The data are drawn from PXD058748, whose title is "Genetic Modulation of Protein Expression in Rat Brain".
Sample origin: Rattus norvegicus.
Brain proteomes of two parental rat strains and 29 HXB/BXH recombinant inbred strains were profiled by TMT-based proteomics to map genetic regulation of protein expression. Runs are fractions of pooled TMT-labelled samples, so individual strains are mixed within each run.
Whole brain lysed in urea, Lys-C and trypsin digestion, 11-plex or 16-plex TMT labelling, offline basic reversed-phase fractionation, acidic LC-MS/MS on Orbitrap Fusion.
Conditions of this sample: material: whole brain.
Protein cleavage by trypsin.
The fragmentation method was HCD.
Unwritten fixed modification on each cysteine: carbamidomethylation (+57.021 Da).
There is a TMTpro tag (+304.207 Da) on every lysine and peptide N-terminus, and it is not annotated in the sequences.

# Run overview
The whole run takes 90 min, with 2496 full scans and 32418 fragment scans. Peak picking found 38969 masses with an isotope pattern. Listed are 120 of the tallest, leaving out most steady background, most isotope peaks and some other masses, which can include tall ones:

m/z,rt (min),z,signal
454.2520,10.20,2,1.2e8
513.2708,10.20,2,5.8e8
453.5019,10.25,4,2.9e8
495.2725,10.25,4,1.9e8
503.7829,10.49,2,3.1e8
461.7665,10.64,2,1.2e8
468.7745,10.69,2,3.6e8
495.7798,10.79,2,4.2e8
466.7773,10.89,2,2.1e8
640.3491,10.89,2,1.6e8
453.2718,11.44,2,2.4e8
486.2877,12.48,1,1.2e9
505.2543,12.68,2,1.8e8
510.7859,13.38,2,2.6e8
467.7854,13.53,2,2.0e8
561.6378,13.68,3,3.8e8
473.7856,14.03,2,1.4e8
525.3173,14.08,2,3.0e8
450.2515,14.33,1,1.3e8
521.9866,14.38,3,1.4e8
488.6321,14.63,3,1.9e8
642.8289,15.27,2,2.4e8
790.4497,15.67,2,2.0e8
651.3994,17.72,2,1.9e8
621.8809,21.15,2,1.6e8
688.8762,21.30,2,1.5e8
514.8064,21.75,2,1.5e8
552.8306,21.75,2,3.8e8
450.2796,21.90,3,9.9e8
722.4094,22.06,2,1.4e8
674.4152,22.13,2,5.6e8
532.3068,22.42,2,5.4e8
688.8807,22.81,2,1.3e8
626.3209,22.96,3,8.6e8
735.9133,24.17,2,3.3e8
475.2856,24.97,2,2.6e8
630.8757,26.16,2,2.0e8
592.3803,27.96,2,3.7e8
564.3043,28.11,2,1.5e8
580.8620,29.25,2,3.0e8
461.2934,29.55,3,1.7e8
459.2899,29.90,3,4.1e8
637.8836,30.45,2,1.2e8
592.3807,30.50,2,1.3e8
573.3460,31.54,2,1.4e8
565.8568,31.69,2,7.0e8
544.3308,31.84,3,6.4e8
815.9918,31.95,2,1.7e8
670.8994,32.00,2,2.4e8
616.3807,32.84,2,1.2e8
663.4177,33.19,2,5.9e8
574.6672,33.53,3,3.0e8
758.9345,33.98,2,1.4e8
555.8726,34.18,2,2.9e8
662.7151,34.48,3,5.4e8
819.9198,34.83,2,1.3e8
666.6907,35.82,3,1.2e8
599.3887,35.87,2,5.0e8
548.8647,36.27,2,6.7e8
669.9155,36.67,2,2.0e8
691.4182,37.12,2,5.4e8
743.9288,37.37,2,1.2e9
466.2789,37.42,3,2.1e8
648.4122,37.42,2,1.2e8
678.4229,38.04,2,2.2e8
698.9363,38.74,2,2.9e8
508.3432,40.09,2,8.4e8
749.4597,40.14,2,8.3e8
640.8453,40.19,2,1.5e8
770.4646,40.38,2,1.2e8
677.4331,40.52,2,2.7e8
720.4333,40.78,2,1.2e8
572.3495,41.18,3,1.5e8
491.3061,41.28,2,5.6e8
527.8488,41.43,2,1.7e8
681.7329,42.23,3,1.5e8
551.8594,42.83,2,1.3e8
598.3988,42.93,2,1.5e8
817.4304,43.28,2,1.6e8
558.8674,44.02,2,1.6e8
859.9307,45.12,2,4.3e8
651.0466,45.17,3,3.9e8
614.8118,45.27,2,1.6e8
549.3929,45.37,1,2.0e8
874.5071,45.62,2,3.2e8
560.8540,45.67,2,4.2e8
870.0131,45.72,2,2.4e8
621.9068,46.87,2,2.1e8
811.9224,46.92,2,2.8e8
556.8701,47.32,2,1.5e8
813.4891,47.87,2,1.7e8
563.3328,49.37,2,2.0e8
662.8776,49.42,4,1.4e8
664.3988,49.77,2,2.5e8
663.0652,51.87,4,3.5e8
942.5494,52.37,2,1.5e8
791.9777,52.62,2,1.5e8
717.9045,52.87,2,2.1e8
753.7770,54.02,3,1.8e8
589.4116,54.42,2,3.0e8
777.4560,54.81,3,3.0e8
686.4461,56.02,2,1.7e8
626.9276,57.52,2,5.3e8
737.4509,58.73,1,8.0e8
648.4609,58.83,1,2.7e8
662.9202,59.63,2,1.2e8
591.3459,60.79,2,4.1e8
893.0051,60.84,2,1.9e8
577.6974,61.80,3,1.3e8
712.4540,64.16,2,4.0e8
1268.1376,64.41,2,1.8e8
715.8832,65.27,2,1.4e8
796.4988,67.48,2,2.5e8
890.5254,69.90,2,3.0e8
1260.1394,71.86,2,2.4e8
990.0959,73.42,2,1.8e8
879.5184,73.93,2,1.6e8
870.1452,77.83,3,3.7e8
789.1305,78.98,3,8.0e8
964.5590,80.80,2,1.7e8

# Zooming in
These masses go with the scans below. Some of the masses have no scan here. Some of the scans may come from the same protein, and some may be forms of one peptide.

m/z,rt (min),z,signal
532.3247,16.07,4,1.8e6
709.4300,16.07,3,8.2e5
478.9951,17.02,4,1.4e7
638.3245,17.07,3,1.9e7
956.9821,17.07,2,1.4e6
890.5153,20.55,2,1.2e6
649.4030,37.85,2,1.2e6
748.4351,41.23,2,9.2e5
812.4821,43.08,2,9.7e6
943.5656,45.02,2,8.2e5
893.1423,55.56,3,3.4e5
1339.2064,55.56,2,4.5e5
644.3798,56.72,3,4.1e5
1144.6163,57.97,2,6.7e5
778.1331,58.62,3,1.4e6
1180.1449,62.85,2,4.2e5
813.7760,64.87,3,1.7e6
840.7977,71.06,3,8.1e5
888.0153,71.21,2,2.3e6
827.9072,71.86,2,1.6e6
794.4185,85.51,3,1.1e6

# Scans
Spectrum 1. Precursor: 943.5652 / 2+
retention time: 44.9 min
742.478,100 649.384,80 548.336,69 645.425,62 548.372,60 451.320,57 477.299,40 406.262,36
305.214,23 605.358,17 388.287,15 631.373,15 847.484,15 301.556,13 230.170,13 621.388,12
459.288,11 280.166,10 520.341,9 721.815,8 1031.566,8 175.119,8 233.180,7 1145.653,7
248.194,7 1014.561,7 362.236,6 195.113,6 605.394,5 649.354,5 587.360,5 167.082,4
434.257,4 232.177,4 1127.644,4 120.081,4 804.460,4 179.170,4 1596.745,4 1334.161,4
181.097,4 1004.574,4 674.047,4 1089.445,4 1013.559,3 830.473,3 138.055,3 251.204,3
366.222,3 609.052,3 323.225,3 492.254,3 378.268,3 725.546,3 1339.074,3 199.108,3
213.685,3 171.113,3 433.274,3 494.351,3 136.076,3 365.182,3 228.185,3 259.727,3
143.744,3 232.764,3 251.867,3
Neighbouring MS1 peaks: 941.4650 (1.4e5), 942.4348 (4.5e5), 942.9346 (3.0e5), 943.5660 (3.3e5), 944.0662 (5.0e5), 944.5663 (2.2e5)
Identified fragments: internal TP-CO = 171.113 | internal TP-H2O = 181.097 | internal PP = 195.113 | internal TP = 199.108 | whole tag = 305.214 | a1 = 378.268 | b1 = 406.262 | y1 = 451.320 | b2-H2O = 459.288 | b2 = 477.299 | a3 = 520.341 | b3 = 548.336 | y2 = 548.372 | a4 = 621.388 | b4-H2O = 631.373 | y3 = 645.425 | b4 = 649.384 | y4 = 742.478 | b6 = 847.484 | b8-H2O = 1013.559 | b8 = 1031.566
Matches:
  TAATPTPSLPPPK (prob. 0.99)

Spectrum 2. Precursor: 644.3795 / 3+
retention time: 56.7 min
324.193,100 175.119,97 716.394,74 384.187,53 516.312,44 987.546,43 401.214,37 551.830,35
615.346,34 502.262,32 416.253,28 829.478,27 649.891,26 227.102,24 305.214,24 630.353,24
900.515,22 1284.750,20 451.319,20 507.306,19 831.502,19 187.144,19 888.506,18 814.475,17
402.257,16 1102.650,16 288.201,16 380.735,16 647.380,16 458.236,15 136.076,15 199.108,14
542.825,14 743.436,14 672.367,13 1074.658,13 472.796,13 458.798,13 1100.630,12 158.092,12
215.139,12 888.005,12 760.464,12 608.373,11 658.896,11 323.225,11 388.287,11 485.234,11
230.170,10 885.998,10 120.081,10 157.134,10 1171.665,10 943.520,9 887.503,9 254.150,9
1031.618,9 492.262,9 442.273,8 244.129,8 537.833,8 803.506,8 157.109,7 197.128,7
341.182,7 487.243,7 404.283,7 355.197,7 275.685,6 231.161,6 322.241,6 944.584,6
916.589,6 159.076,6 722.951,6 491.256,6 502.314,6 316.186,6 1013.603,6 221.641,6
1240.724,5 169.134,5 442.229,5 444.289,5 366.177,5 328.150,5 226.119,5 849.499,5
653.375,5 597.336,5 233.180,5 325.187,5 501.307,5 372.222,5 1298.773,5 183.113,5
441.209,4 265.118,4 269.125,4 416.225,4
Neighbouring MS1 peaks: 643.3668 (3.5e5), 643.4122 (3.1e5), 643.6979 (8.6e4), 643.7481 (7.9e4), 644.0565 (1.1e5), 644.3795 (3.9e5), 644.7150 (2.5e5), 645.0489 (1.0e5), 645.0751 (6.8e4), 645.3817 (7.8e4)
Identified fragments: y1-H2O = 157.109 | y1-NH3 = 158.092 | internal SA = 159.076 | y1 = 175.119 | internal IT-CO = 187.144 | internal IT-H2O = 197.128 | internal TP = 199.108 | internal IT = 215.139 | internal PE = 227.102 | b1(2+) = 231.161 | whole tag = 305.214 | internal TIT = 316.186 | b3(2+) = 324.193 | internal TPE = 328.150 | b4-NH3(2+) = 372.222 | b4(2+) = 380.735 | y3-NH3 = 384.187 | y3 = 401.214 | b5(2+) = 416.253 | b6(2+) = 472.796 | y4-NH3 = 485.234 | y4 = 502.262 | b7-H2O(2+) = 507.306 | b7(2+) = 516.312 | b8-H2O(2+) = 542.825 | b8(2+) = 551.830 | y5-H2O = 597.336 | b9(2+) = 608.373 | y5 = 615.346 | b3-NH3 = 630.353 | b3 = 647.380 | b10-H2O(2+) = 649.891 | b10(2+) = 658.896 | y6 = 716.394 | b4-NH3 = 743.436 | b4 = 760.464 | a5 = 803.506 | y7 = 829.478 | b5 = 831.502 | y8 = 900.515 | a6 = 916.589 | b6 = 944.584 | y9 = 987.546 | b7-H2O = 1013.603 | b7 = 1031.618 | a8 = 1074.658 | y10 = 1100.630 | b8 = 1102.650 | y11 = 1171.665 | y12 = 1284.750 | b10-H2O = 1298.773
Matches:
  RADLAISAITITPER (prob. 0.99)

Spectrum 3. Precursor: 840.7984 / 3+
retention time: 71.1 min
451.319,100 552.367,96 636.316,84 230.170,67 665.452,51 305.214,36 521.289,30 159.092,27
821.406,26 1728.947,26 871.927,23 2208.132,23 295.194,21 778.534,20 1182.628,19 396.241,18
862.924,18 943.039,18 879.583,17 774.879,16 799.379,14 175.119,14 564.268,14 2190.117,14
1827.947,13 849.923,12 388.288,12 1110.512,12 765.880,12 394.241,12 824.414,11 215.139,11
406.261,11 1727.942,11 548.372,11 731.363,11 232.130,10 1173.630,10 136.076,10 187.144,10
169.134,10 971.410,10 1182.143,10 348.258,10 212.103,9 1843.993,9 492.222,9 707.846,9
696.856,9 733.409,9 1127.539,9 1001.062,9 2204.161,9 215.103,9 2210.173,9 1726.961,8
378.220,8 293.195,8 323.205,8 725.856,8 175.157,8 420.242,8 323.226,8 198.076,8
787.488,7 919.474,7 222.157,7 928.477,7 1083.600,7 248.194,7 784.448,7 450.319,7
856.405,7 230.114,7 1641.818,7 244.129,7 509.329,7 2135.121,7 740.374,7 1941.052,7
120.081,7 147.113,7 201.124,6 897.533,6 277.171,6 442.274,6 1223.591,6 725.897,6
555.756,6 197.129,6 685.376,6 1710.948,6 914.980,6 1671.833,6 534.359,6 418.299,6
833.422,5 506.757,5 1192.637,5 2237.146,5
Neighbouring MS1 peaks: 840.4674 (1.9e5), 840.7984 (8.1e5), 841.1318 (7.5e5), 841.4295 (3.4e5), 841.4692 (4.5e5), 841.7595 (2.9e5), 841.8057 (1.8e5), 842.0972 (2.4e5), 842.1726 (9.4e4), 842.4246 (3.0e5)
Identified fragments: Y immonium = 136.076 | internal TL-CO = 187.144 | internal TL-H2O = 197.129 | internal LS = 201.124 | internal QT-H2O = 212.103 | internal TL = 215.139 | internal QT = 230.114 | whole tag = 305.214 | b1 = 406.261 | y1 = 451.319 | internal DYGR = 492.222 | b6(2+) = 506.757 | b2 = 521.289 | y2-H2O = 534.359 | y2 = 552.367 | b7-NH3(2+) = 555.756 | b7(2+) = 564.268 | b3 = 636.316 | y3 = 665.452 | b10(2+) = 707.846 | y4 = 778.534 | b4 = 799.379 | b12(2+) = 821.406 | b5 = 856.405 | b13-H2O(2+) = 862.924 | b13(2+) = 871.927 | y5 = 879.583 | b14-H2O(2+) = 919.474 | b14(2+) = 928.477 | y14(2+) = 943.039 | b7-NH3 = 1110.512 | b8-NH3 = 1223.591
Matches:
  TDDYGRDLSSVQTLLTK (prob. 0.99)

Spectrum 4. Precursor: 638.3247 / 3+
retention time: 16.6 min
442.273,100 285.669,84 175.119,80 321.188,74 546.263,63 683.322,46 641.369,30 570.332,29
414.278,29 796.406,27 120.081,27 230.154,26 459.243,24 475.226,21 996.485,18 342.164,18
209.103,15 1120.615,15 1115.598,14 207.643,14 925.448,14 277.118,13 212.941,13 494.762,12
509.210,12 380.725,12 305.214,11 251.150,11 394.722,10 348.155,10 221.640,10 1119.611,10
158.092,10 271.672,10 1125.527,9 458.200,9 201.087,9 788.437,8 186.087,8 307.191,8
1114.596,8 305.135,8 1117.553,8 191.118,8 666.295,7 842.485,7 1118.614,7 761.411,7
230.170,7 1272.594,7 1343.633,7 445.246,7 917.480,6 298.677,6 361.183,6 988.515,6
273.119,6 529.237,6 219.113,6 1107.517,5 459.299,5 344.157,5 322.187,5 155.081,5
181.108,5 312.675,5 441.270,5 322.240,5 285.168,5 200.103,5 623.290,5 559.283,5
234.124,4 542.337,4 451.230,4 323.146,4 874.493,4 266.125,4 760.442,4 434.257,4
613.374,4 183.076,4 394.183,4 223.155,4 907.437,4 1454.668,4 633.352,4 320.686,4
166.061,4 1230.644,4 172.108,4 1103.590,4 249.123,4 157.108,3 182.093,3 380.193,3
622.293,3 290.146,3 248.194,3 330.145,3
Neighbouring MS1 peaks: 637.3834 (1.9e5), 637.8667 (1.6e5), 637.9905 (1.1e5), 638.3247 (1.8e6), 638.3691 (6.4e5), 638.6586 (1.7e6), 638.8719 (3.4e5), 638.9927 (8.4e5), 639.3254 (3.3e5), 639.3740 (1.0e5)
Identified fragments: F immonium = 120.081 | y1-H2O = 157.108 | y1-NH3 = 158.092 | internal QA-CO = 172.108 | y1 = 175.119 | internal HA-CO = 181.108 | internal EA-H2O = 183.076 | internal AN = 186.087 | internal AF-CO = 191.118 | internal QA = 200.103 | internal EA = 201.087 | internal HA = 209.103 | internal AF = 219.113 | b1(2+) = 221.640 | internal LH-CO = 223.155 | internal FE-CO = 249.123 | internal LH = 251.150 | y2-NH3 = 273.119 | internal FE = 277.118 | b2(2+) = 285.669 | y2 = 290.146 | whole tag = 305.214 | b3-NH3(2+) = 312.675 | b3(2+) = 321.188 | internal LHA = 322.187 | internal HAN = 323.146 | internal AFE-H2O = 330.145 | y6(2+) = 342.164 | y3-NH3 = 344.157 | internal AFE = 348.155 | y3 = 361.183 | internal ELH = 380.193 | internal HANA = 394.183 | b4(2+) = 394.722 | a1 = 414.278 | b1 = 442.273 | internal AELH = 451.230 | y4-NH3 = 458.200 | b5(2+) = 459.243 | y4 = 475.226 | b6(2+) = 494.762 | y5-NH3 = 529.237 | a2 = 542.337 | y5 = 546.263 | b7(2+) = 559.283 | b2 = 570.332 | a3 = 613.374 | b3 = 641.369 | y6-NH3 = 666.295 | y6 = 683.322 | a4 = 760.442 | b4 = 788.437 | y7 = 796.406 | y8-H2O = 907.437 | b5 = 917.480 | y8 = 925.448 | b6 = 988.515 | y9 = 996.485 | y10-H2O = 1107.517 | b7 = 1117.553 | y10 = 1125.527 | b8 = 1230.644 | y11 = 1272.594 | y12 = 1343.633 | y13-NH3 = 1454.668
Matches:
  HQAFEAELHANADR (prob. 0.99)
Probably co-isolated: EAQQLVQR [z=2] - b3 = 633.352 | b4 = 761.411 | y7 = 842.485 | b5 = 874.493

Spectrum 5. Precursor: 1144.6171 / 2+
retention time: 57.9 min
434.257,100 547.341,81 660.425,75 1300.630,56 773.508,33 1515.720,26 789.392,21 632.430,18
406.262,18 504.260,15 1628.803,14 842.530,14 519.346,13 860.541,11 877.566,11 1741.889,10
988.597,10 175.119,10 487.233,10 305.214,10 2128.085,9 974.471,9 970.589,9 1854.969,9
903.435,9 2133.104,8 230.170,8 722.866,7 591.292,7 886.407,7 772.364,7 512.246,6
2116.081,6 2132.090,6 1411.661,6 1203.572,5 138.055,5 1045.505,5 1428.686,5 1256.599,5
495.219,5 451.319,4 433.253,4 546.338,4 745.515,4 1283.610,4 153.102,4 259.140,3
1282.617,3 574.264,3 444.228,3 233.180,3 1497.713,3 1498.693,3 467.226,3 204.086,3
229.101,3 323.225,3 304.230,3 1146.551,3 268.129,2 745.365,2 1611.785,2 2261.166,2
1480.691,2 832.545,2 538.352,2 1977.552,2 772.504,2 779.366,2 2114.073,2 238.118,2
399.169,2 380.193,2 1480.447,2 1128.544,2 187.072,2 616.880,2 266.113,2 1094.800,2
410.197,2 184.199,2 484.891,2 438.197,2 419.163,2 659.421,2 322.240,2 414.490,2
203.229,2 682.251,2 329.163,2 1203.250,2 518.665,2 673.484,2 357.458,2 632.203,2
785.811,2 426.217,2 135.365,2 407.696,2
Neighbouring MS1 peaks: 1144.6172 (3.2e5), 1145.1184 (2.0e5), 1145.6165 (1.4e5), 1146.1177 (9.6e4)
Identified fragments: y1 = 175.119 | internal PM = 229.101 | y2-NH3 = 259.140 | whole tag = 305.214 | a1 = 406.262 | b1 = 434.257 | y4-NH3 = 487.233 | y4 = 504.260 | internal PGTAAN = 512.246 | a2 = 519.346 | b2 = 547.341 | y5-NH3 = 574.264 | y5 = 591.292 | a3 = 632.430 | b3 = 660.425 | a4 = 745.515 | y7-NH3 = 772.364 | b4 = 773.508 | y7 = 789.392 | a5 = 832.545 | b5-H2O = 842.530 | b5 = 860.541 | y8-NH3 = 886.407 | y8 = 903.435 | b6-H2O = 970.589 | y9 = 974.471 | b6 = 988.597 | y10 = 1045.505 | y11-H2O = 1128.544 | y11 = 1146.551 | y12 = 1203.572 | y13-H2O = 1282.617 | y13-NH3 = 1283.610 | y13 = 1300.630 | y14-NH3 = 1411.661 | y14 = 1428.686 | y15-H2O = 1497.713 | y15-NH3 = 1498.693 | y15 = 1515.720 | y16-NH3 = 1611.785 | y16 = 1628.803 | y17 = 1741.889 | y18 = 1854.969
Matches:
  ELLLSQPGTAANPTSPMTR (prob. 0.99)

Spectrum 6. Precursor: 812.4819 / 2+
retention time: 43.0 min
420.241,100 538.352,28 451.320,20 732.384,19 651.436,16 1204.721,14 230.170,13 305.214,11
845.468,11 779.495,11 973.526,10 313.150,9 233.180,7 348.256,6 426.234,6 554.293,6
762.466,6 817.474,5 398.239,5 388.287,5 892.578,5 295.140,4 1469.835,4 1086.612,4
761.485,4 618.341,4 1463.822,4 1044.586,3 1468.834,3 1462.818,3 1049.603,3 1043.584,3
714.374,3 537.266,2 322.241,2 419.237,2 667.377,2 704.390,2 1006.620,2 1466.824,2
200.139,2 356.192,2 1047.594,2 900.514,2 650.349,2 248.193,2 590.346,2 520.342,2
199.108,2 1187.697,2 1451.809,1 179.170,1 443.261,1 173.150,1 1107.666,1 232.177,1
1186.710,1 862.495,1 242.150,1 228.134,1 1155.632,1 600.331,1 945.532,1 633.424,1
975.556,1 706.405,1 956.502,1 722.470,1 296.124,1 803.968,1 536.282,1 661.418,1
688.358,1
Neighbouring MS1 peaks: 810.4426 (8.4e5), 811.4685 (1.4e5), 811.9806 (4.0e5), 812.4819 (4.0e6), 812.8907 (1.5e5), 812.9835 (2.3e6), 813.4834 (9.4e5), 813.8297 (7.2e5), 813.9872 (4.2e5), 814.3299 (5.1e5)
Identified fragments: internal PT = 199.108 | internal NI-CO = 200.139 | internal NI = 228.134 | internal IQ = 242.150 | internal PTN-H2O = 295.140 | whole tag = 305.214 | internal PTN = 313.150 | internal NIQ = 356.192 | b1 = 420.241 | internal PTNI = 426.234 | y1 = 451.320 | y2-H2O = 520.342 | y2 = 538.352 | internal PTNIQ = 554.293 | a3 = 590.346 | b3-H2O = 600.331 | b3 = 618.341 | y3-H2O = 633.424 | y3 = 651.436 | internal PTNIQL = 667.377 | a4 = 704.390 | b4-H2O = 714.374 | b4 = 732.384 | y4-H2O = 761.485 | y4-NH3 = 762.466 | y4 = 779.495 | p-NH3(2+) = 803.968 | a5 = 817.474 | b5 = 845.468 | y5 = 892.578 | a6 = 945.532 | b6-NH3 = 956.502 | b6 = 973.526 | y6 = 1006.620 | b7 = 1086.612 | y7 = 1107.666 | b8-H2O = 1155.632 | y8-H2O = 1186.710 | y8-NH3 = 1187.697 | y8 = 1204.721
Matches:
  DPTNIQLSK (prob. 0.99)

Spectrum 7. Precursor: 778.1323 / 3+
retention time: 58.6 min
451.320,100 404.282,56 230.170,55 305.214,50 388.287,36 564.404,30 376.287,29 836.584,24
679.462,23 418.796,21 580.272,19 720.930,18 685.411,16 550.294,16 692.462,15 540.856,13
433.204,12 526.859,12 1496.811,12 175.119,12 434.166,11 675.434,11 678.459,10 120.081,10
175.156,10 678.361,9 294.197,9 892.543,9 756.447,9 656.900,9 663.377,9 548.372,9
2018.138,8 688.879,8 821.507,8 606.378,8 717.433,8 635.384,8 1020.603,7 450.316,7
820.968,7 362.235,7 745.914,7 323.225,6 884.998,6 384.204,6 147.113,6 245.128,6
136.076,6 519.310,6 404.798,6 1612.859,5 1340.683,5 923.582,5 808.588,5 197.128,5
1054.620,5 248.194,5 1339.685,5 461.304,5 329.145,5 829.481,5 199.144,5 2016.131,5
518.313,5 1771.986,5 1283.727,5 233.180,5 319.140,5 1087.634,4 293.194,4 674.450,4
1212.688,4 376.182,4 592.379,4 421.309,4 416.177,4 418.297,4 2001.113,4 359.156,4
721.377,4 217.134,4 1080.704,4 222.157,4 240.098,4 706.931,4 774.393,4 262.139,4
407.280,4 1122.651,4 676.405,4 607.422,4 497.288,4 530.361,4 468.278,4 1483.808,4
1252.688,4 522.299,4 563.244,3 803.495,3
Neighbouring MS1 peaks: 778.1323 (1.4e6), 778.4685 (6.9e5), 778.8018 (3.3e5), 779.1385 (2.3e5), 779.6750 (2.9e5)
Identified fragments: F immonium = 120.081 | internal PF-CO = 217.134 | internal PF = 245.128 | whole tag = 305.214 | internal AEQ = 329.145 | a1 = 376.287 | b1 = 404.282 | b2(2+) = 418.796 | y1 = 451.320 | internal KP = 530.361 | b4(2+) = 540.856 | y2 = 564.404 | b5(2+) = 606.378 | b6(2+) = 656.900 | y3-H2O = 674.450 | y3-NH3 = 675.434 | b7-H2O(2+) = 676.405 | b7(2+) = 685.411 | y3 = 692.462 | b8(2+) = 720.930 | b9(2+) = 756.447 | y4-H2O = 803.495 | a2 = 808.588 | b10(2+) = 820.968 | y4 = 821.507 | b2 = 836.584 | b11(2+) = 884.998 | y5 = 892.543 | y7 = 1020.603 | b4 = 1080.704 | y9 = 1252.688 | y11 = 1496.811
Matches:
  VKPFMTGAAEQIK (prob. 0.99)

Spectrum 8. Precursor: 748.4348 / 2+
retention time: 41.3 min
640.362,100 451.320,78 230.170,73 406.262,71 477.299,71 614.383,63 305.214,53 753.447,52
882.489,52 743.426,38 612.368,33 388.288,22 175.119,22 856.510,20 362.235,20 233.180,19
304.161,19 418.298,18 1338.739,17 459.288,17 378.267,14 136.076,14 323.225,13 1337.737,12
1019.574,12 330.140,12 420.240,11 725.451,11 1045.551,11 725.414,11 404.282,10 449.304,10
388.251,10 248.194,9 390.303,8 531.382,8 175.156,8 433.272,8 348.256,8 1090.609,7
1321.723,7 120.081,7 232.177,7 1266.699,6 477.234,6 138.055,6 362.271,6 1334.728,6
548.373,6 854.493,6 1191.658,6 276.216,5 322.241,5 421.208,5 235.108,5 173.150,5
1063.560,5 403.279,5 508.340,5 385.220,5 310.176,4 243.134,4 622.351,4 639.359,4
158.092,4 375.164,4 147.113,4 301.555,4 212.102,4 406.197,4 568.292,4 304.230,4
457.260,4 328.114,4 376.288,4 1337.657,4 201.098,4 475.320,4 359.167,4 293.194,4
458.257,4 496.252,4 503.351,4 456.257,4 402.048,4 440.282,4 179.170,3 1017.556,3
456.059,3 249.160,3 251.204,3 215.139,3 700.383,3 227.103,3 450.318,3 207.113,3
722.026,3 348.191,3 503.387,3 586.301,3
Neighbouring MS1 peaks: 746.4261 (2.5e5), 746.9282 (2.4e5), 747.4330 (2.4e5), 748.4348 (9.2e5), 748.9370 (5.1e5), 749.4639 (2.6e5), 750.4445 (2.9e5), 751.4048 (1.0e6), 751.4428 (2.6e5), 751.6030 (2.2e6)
Identified fragments: Y immonium = 136.076 | internal AY-CO = 207.113 | internal IE-CO = 215.139 | internal AY = 235.108 | internal IE = 243.134 | whole tag = 305.214 | internal AYI = 348.191 | a1 = 378.267 | internal YIE = 406.197 | b1 = 406.262 | a2 = 449.304 | y1 = 451.320 | b2-H2O = 459.288 | internal AYIE = 477.234 | b2 = 477.299 | a3 = 612.368 | y2 = 614.383 | b3-H2O = 622.351 | b3 = 640.362 | y3-H2O = 725.414 | a4 = 725.451 | y3 = 743.426 | b4 = 753.447 | a5 = 854.493 | y4 = 856.510 | b5 = 882.489 | a6 = 1017.556 | y5 = 1019.574 | b6 = 1045.551 | y6 = 1090.609
Matches:
  TAYIEYK (prob. 0.99)

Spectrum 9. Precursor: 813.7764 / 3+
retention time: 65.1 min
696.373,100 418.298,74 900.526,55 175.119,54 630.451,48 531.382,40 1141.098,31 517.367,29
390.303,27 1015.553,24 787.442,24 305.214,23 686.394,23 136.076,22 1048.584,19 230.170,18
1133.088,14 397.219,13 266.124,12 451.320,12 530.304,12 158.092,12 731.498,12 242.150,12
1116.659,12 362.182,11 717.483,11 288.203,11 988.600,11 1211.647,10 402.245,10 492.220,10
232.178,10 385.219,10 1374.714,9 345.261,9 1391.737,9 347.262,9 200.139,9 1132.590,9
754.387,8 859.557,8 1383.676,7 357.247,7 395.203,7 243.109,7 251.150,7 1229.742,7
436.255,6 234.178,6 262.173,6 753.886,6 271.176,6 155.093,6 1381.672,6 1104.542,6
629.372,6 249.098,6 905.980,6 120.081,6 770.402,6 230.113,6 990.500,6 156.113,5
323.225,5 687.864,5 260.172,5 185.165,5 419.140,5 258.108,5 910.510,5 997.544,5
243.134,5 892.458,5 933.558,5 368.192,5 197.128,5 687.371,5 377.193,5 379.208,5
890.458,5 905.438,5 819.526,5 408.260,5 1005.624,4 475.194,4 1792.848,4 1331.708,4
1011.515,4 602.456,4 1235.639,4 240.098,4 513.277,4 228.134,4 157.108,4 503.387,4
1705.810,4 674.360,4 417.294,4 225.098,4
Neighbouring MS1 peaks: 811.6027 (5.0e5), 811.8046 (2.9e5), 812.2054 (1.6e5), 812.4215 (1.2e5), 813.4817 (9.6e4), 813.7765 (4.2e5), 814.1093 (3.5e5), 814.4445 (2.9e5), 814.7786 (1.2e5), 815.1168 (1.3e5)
Identified fragments: Y immonium = 136.076 | y1-H2O = 157.108 | y1-NH3 = 158.092 | y1 = 175.119 | internal VQ-CO = 200.139 | internal VQ = 228.134 | internal QN = 243.109 | y2-NH3 = 271.176 | y2 = 288.203 | whole tag = 305.214 | internal YGR = 377.193 | y3-NH3 = 385.219 | a1 = 390.303 | y3 = 402.245 | b1 = 418.298 | internal SSED = 419.140 | internal DYGR = 492.220 | a2 = 503.387 | y4-NH3 = 513.277 | y4 = 530.304 | b2 = 531.382 | a3 = 602.456 | y5 = 629.372 | b3 = 630.451 | y6 = 686.394 | y12-H2O(2+) = 687.371 | y12-NH3(2+) = 687.864 | y12(2+) = 696.373 | b4 = 717.483 | y13(2+) = 753.886 | y13(2+) 13C = 754.387 | b11(2+) = 770.402 | y7 = 787.442 | y8 = 900.526 | y16(2+) = 905.438 | b14(2+) = 905.980 | b6 = 933.558 | y9-H2O = 997.544 | y18(2+) = 1011.515 | y9 = 1015.553 | b7 = 1048.584 | b8 = 1211.647 | y12-NH3 = 1374.714 | y12 = 1391.737 | y15-NH3 = 1705.810 | y16-NH3 = 1792.848
Matches:
  LLVSSEDYGRDLTGVQNLR (prob. 0.99)

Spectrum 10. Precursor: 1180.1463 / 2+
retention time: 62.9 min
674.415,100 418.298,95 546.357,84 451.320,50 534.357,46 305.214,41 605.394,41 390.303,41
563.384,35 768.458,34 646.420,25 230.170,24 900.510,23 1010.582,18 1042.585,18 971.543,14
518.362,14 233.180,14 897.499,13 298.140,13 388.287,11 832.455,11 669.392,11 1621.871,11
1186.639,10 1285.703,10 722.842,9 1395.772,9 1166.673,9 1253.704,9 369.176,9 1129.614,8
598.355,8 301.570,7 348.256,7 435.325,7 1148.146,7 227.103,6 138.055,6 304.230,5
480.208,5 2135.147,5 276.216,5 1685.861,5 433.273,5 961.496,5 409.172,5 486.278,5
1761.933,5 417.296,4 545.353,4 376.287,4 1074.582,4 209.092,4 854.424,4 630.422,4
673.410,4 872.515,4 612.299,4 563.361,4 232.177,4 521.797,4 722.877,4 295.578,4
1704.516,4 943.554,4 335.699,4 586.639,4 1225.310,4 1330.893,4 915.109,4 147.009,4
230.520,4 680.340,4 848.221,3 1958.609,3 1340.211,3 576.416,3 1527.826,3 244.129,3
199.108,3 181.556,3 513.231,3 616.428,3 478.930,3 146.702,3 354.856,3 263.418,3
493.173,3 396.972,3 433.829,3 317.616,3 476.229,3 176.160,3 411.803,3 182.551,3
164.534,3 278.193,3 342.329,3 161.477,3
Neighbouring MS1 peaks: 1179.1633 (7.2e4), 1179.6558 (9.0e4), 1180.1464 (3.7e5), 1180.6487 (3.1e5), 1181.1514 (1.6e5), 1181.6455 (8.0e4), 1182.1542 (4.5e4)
Identified fragments: internal PE-CO = 199.108 | internal PE-H2O = 209.092 | internal PE = 227.103 | internal SGV = 244.129 | internal PEA = 298.140 | whole tag = 305.214 | internal PEAA = 369.176 | a1 = 390.303 | b1 = 418.298 | y1 = 451.320 | internal PEAASG = 513.231 | a2 = 518.362 | y2-CH4SO = 534.357 | b2 = 546.357 | y2 = 598.355 | y3-CH4SO = 605.394 | a3 = 646.420 | y3 = 669.392 | b3 = 674.415 | y4-CH4SO = 768.458 | y4 = 832.455 | a5 = 872.515 | y5-CH4SO = 897.499 | b5 = 900.510 | a6 = 943.554 | y5 = 961.496 | b6 = 971.543 | y6-CH4SO = 1010.582 | b7 = 1042.585 | y6 = 1074.582 | b8 = 1129.614 | p-CH4SO(2+) = 1148.146 | y8-CH4SO = 1166.673 | b9 = 1186.639 | y9-CH4SO = 1253.704 | b10 = 1285.703 | y11-CH4SO = 1395.772 | b12 = 1527.826 | y13-CH4SO = 1621.871 | y13 = 1685.861 | b14 = 1761.933
Matches:
  LQQPEAASGVLEYAM[Oxidation]K (prob. 0.99)

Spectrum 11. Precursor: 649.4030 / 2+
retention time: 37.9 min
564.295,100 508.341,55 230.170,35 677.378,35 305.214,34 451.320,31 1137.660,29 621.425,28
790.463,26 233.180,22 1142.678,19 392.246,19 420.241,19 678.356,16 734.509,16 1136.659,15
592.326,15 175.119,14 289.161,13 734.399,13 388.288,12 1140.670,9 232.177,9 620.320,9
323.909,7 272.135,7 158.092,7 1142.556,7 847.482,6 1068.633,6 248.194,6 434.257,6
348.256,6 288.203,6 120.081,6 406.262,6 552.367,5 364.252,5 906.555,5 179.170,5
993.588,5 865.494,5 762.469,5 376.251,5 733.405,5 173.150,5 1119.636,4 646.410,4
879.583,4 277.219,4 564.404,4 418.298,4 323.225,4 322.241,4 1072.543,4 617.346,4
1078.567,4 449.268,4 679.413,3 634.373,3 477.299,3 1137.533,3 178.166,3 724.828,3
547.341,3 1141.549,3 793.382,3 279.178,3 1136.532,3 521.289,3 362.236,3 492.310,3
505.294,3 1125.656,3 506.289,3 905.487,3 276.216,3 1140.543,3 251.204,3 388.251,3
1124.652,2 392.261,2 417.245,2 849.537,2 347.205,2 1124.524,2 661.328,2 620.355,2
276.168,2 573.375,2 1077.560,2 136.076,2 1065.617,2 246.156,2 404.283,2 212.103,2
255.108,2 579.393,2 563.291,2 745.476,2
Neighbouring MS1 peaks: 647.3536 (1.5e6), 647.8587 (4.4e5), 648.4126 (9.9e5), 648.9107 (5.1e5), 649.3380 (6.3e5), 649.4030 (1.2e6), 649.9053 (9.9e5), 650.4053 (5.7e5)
Identified fragments: whole tag = 305.214 | a1 = 364.252 | b1 = 392.246 | b2 = 449.268 | y1 = 451.320 | y2 = 508.341 | b3 = 564.295 | y3 = 621.425 | b4 = 677.378 | y4 = 734.509 | a5 = 762.469 | b5 = 790.463 | b6 = 847.482 | y5 = 849.537 | y6 = 906.555
Matches:
  SGDILGK (prob. 0.90)

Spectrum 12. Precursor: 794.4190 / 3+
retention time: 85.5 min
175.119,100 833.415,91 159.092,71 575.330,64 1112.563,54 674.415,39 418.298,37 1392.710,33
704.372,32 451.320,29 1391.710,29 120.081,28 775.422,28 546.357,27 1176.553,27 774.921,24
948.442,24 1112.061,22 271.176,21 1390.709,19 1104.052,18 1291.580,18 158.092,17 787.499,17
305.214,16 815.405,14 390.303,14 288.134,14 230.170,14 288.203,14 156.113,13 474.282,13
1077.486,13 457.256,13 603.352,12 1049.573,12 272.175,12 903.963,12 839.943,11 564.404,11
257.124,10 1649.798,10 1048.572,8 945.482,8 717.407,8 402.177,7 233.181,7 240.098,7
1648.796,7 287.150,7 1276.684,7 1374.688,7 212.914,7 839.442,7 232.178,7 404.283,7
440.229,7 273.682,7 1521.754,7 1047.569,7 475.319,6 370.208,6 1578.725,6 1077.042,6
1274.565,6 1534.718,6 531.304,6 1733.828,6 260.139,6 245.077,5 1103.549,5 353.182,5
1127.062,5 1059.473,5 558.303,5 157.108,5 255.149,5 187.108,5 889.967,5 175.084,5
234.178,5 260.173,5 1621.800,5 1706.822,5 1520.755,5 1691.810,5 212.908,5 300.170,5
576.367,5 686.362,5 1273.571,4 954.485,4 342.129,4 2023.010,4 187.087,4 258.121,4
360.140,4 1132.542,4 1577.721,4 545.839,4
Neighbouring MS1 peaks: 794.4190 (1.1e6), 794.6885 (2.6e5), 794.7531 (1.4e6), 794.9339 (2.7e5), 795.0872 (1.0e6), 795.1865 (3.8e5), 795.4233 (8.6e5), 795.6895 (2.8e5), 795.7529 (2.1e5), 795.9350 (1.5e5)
Identified fragments: F immonium = 120.081 | y1-H2O = 157.108 | y1-NH3 = 158.092 | W immonium = 159.092 | y1 = 175.119 | internal ED = 245.077 | internal QQ = 257.124 | internal TW-CO = 260.139 | y2-NH3 = 271.176 | internal WI-CO = 272.175 | internal TW = 288.134 | y2 = 288.203 | internal WI = 300.170 | whole tag = 305.214 | internal EET-H2O = 342.129 | internal EET = 360.140 | internal QQL = 370.208 | a1 = 390.303 | b1 = 418.298 | y3-NH3 = 457.256 | y3 = 474.282 | b6(2+) = 545.839 | b2 = 546.357 | y4-NH3 = 558.303 | y4 = 575.330 | b7(2+) = 603.352 | b3 = 674.415 | y5-H2O = 686.362 | y5 = 704.372 | b9(2+) = 717.407 | b10(2+) = 774.921 | b10(2+) 13C = 775.422 | b4 = 787.499 | y6-H2O = 815.405 | y6 = 833.415 | b11(2+) = 839.442 | b11(2+) 13C = 839.943 | b12(2+) = 903.963 | b13-H2O(2+) = 945.482 | y7 = 948.442 | b13(2+) = 954.485 | y8-H2O = 1059.473 | y8 = 1077.486 | y9 = 1176.553 | y10-H2O = 1273.571 | y10-H2O 13C = 1274.565 | y10 = 1291.580 | y12-NH3 = 1577.721 | y12-NH3 13C = 1578.725
Matches:
  LQQLFRDVEDEETWIR (prob. 0.99)

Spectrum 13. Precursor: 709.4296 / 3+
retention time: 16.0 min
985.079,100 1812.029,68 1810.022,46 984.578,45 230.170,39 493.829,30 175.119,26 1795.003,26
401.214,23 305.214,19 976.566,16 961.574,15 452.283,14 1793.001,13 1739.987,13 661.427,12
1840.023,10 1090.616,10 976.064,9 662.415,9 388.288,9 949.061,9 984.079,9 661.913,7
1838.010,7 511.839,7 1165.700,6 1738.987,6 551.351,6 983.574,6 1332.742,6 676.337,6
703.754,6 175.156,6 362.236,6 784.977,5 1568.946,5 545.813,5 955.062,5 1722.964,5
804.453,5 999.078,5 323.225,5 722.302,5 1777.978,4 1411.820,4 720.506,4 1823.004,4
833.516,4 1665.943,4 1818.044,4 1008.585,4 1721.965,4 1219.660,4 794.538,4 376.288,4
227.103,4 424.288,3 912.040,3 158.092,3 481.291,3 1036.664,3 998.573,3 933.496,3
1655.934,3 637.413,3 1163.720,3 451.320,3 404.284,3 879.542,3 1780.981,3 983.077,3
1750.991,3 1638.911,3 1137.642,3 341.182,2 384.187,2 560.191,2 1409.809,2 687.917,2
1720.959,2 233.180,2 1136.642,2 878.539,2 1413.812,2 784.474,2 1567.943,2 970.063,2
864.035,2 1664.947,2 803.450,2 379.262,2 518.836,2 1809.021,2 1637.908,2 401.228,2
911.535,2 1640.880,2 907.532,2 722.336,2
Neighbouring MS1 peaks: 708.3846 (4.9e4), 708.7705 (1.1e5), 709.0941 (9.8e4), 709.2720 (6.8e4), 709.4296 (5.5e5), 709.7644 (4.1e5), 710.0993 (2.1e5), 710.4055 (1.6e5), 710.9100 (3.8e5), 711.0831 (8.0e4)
Identified fragments: y1-NH3 = 158.092 | y1 = 175.119 | whole tag = 305.214 | b1 = 362.236 | y3-NH3 = 384.187 | y3 = 401.214 | y5(2+) = 481.291 | b4(2+) = 518.836 | y6(2+) = 545.813 | p-NH3(3+) = 703.754 | b2 = 794.538 | y4 = 833.516 | y5 = 961.574 | b4 = 1036.664 | y6 = 1090.616 | b5 = 1165.700 | y7 = 1219.660 | y8 = 1332.742
Matches:
  GKLEEQKPER (prob. 0.99)

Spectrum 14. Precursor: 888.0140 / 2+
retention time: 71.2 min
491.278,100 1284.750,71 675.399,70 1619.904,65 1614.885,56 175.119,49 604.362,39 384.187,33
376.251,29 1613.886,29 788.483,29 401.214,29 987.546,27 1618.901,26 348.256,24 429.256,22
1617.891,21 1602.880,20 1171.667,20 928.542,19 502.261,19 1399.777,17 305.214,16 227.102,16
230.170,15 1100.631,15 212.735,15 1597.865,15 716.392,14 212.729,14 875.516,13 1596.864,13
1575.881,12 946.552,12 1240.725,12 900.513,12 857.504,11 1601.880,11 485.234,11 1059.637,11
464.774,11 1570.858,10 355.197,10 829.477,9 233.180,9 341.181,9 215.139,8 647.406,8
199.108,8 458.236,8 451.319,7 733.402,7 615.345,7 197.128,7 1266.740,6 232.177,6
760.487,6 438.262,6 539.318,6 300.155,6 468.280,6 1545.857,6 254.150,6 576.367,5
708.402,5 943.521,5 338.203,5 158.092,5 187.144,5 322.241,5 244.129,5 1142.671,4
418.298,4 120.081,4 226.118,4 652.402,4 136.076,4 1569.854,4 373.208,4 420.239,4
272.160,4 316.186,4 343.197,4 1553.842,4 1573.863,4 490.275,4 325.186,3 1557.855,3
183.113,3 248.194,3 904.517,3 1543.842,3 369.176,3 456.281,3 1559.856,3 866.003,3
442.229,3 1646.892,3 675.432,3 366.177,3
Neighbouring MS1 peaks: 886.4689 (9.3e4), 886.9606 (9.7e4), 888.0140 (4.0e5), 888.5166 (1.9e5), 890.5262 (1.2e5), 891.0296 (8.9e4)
Relative to scan 2, the neutral mass is about 156.10 Da lighter. Shared peaks include that scan's y5, y6, y7, y8, y9, y10, y11 and y12. Moved by the same mass: scan 2's b3 to 491.278 (b2 here), b4 to 604.362 (b3 here), b5 to 675.399 (b4 here), b6 to 788.483 (b5 here), b7 to 875.516 (b6 here).
Identified fragments: y1-NH3 = 158.092 | y1 = 175.119 | internal IT-CO = 187.144 | internal IT-H2O = 197.128 | internal TP = 199.108 | internal IT = 215.139 | internal PE = 227.102 | internal AIS-H2O = 254.150 | internal AIS = 272.160 | internal DLA = 300.155 | whole tag = 305.214 | internal TIT = 316.186 | internal AISA = 343.197 | a1 = 348.256 | internal SAIT = 373.208 | b1 = 376.251 | y3-NH3 = 384.187 | y3 = 401.214 | y4-NH3 = 485.234 | b2 = 491.278 | y4 = 502.261 | a3 = 576.367 | b3 = 604.362 | y5 = 615.345 | a4 = 647.406 | b4 = 675.399 | y6 = 716.392 | a5 = 760.487 | b5 = 788.483 | y7 = 829.477 | b6-H2O = 857.504 | b6 = 875.516 | y8 = 900.513 | b7-H2O = 928.542 | b7 = 946.552 | y9 = 987.546 | b8 = 1059.637 | y10 = 1100.631 | b9-H2O = 1142.671 | y11 = 1171.667 | y12-H2O = 1266.740 | y12 = 1284.750 | y13 = 1399.777
Matches:
  ADLAISAITITPER (prob. 0.99)

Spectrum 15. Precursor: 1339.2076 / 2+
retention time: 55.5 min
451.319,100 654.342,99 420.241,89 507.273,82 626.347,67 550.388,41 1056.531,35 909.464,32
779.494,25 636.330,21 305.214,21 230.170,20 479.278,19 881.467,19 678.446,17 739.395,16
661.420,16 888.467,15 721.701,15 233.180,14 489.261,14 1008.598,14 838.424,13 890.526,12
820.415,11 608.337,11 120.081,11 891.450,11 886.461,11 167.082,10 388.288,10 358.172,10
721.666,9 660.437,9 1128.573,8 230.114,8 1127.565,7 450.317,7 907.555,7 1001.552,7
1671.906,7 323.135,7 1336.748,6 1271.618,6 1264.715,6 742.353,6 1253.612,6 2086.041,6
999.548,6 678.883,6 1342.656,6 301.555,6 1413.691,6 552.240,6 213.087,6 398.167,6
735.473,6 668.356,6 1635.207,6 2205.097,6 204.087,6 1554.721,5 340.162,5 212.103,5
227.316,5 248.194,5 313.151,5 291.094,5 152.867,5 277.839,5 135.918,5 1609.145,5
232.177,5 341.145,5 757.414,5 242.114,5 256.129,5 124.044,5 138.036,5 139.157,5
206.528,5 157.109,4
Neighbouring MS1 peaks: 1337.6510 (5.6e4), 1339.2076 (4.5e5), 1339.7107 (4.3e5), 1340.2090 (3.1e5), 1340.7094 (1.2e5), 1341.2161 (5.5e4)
Identified fragments: F immonium = 120.081 | internal QT-H2O = 212.103 | internal QT = 230.114 | internal PSA = 256.129 | whole tag = 305.214 | internal QQT-H2O = 340.162 | internal QQT = 358.172 | b1 = 420.241 | y1 = 451.319 | a2 = 479.278 | b2-H2O = 489.261 | b2 = 507.273 | y2 = 550.388 | a3 = 626.347 | b3-H2O = 636.330 | b3 = 654.342 | y3-H2O = 660.437 | y3-NH3 = 661.420 | y3 = 678.446 | y4 = 779.494 | b5-H2O = 820.415 | b5 = 838.424 | a6 = 881.467 | y5-NH3 = 890.526 | b6-H2O = 891.450 | y5 = 907.555 | b6 = 909.464 | y6 = 1008.598 | b7 = 1056.531 | b8 = 1127.565 | b8 13C = 1128.573 | b10-H2O = 1253.612 | y8 = 1264.715 | b10 = 1271.618 | b11 = 1342.656 | b12 = 1413.691
Matches:
  DSFPSAFASGAAQQTQTQVK (prob. 0.99)

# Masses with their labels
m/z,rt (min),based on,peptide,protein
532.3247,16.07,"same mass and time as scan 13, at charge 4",GKLEEQKPER,Tpt1
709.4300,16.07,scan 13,GKLEEQKPER,Tpt1
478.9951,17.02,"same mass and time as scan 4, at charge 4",HQAFEAELHANADR,Sptan1
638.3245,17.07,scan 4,HQAFEAELHANADR,Sptan1
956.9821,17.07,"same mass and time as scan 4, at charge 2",HQAFEAELHANADR,Sptan1
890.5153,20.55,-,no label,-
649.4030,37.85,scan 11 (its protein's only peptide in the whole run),SGDILGK,Smchd1 (rests on one peptide)
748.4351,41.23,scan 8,TAYIEYK,Dip2c
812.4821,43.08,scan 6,DPTNIQLSK,a variant or close relative of Sptan1
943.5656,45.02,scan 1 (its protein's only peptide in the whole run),TAATPTPSLPPPK,Mctp1 (rests on one peptide)
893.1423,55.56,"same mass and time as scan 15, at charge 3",DSFPSAFASGAAQQTQTQVK,Synrg
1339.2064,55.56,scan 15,DSFPSAFASGAAQQTQTQVK,Synrg
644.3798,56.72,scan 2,RADLAISAITITPER,Grid1
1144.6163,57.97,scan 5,ELLLSQPGTAANPTSPMTR,Snap47
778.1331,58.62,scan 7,VKPFMTGAAEQIK,Tpt1
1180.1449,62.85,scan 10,LQQPEAASGVLEYAM[Oxidation]K,Mtor
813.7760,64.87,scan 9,LLVSSEDYGRDLTGVQNLR,Sptan1
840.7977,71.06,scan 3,TDDYGRDLSSVQTLLTK,Sptan1
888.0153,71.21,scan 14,ADLAISAITITPER,Grid1
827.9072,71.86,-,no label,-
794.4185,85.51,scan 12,LQQLFRDVEDEETWIR,Sptan1

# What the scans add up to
- Scans 2 and 14: 2 peptides of Glutamate receptor ionotropic, delta-1 (Grid1, Q62640). These scans cover residues 512-526 of its 1009 residues.
- Scans 3, 4, 6, 9 and 12: 5 peptides of Spectrin alpha chain, non-erythrocytic 1 (Sptan1, P16086) or of its close relatives.
- Scans 7 and 13: 2 peptides of Translationally-controlled tumor protein (Tpt1, P63029). These scans cover residues 101-123 of its 172 residues.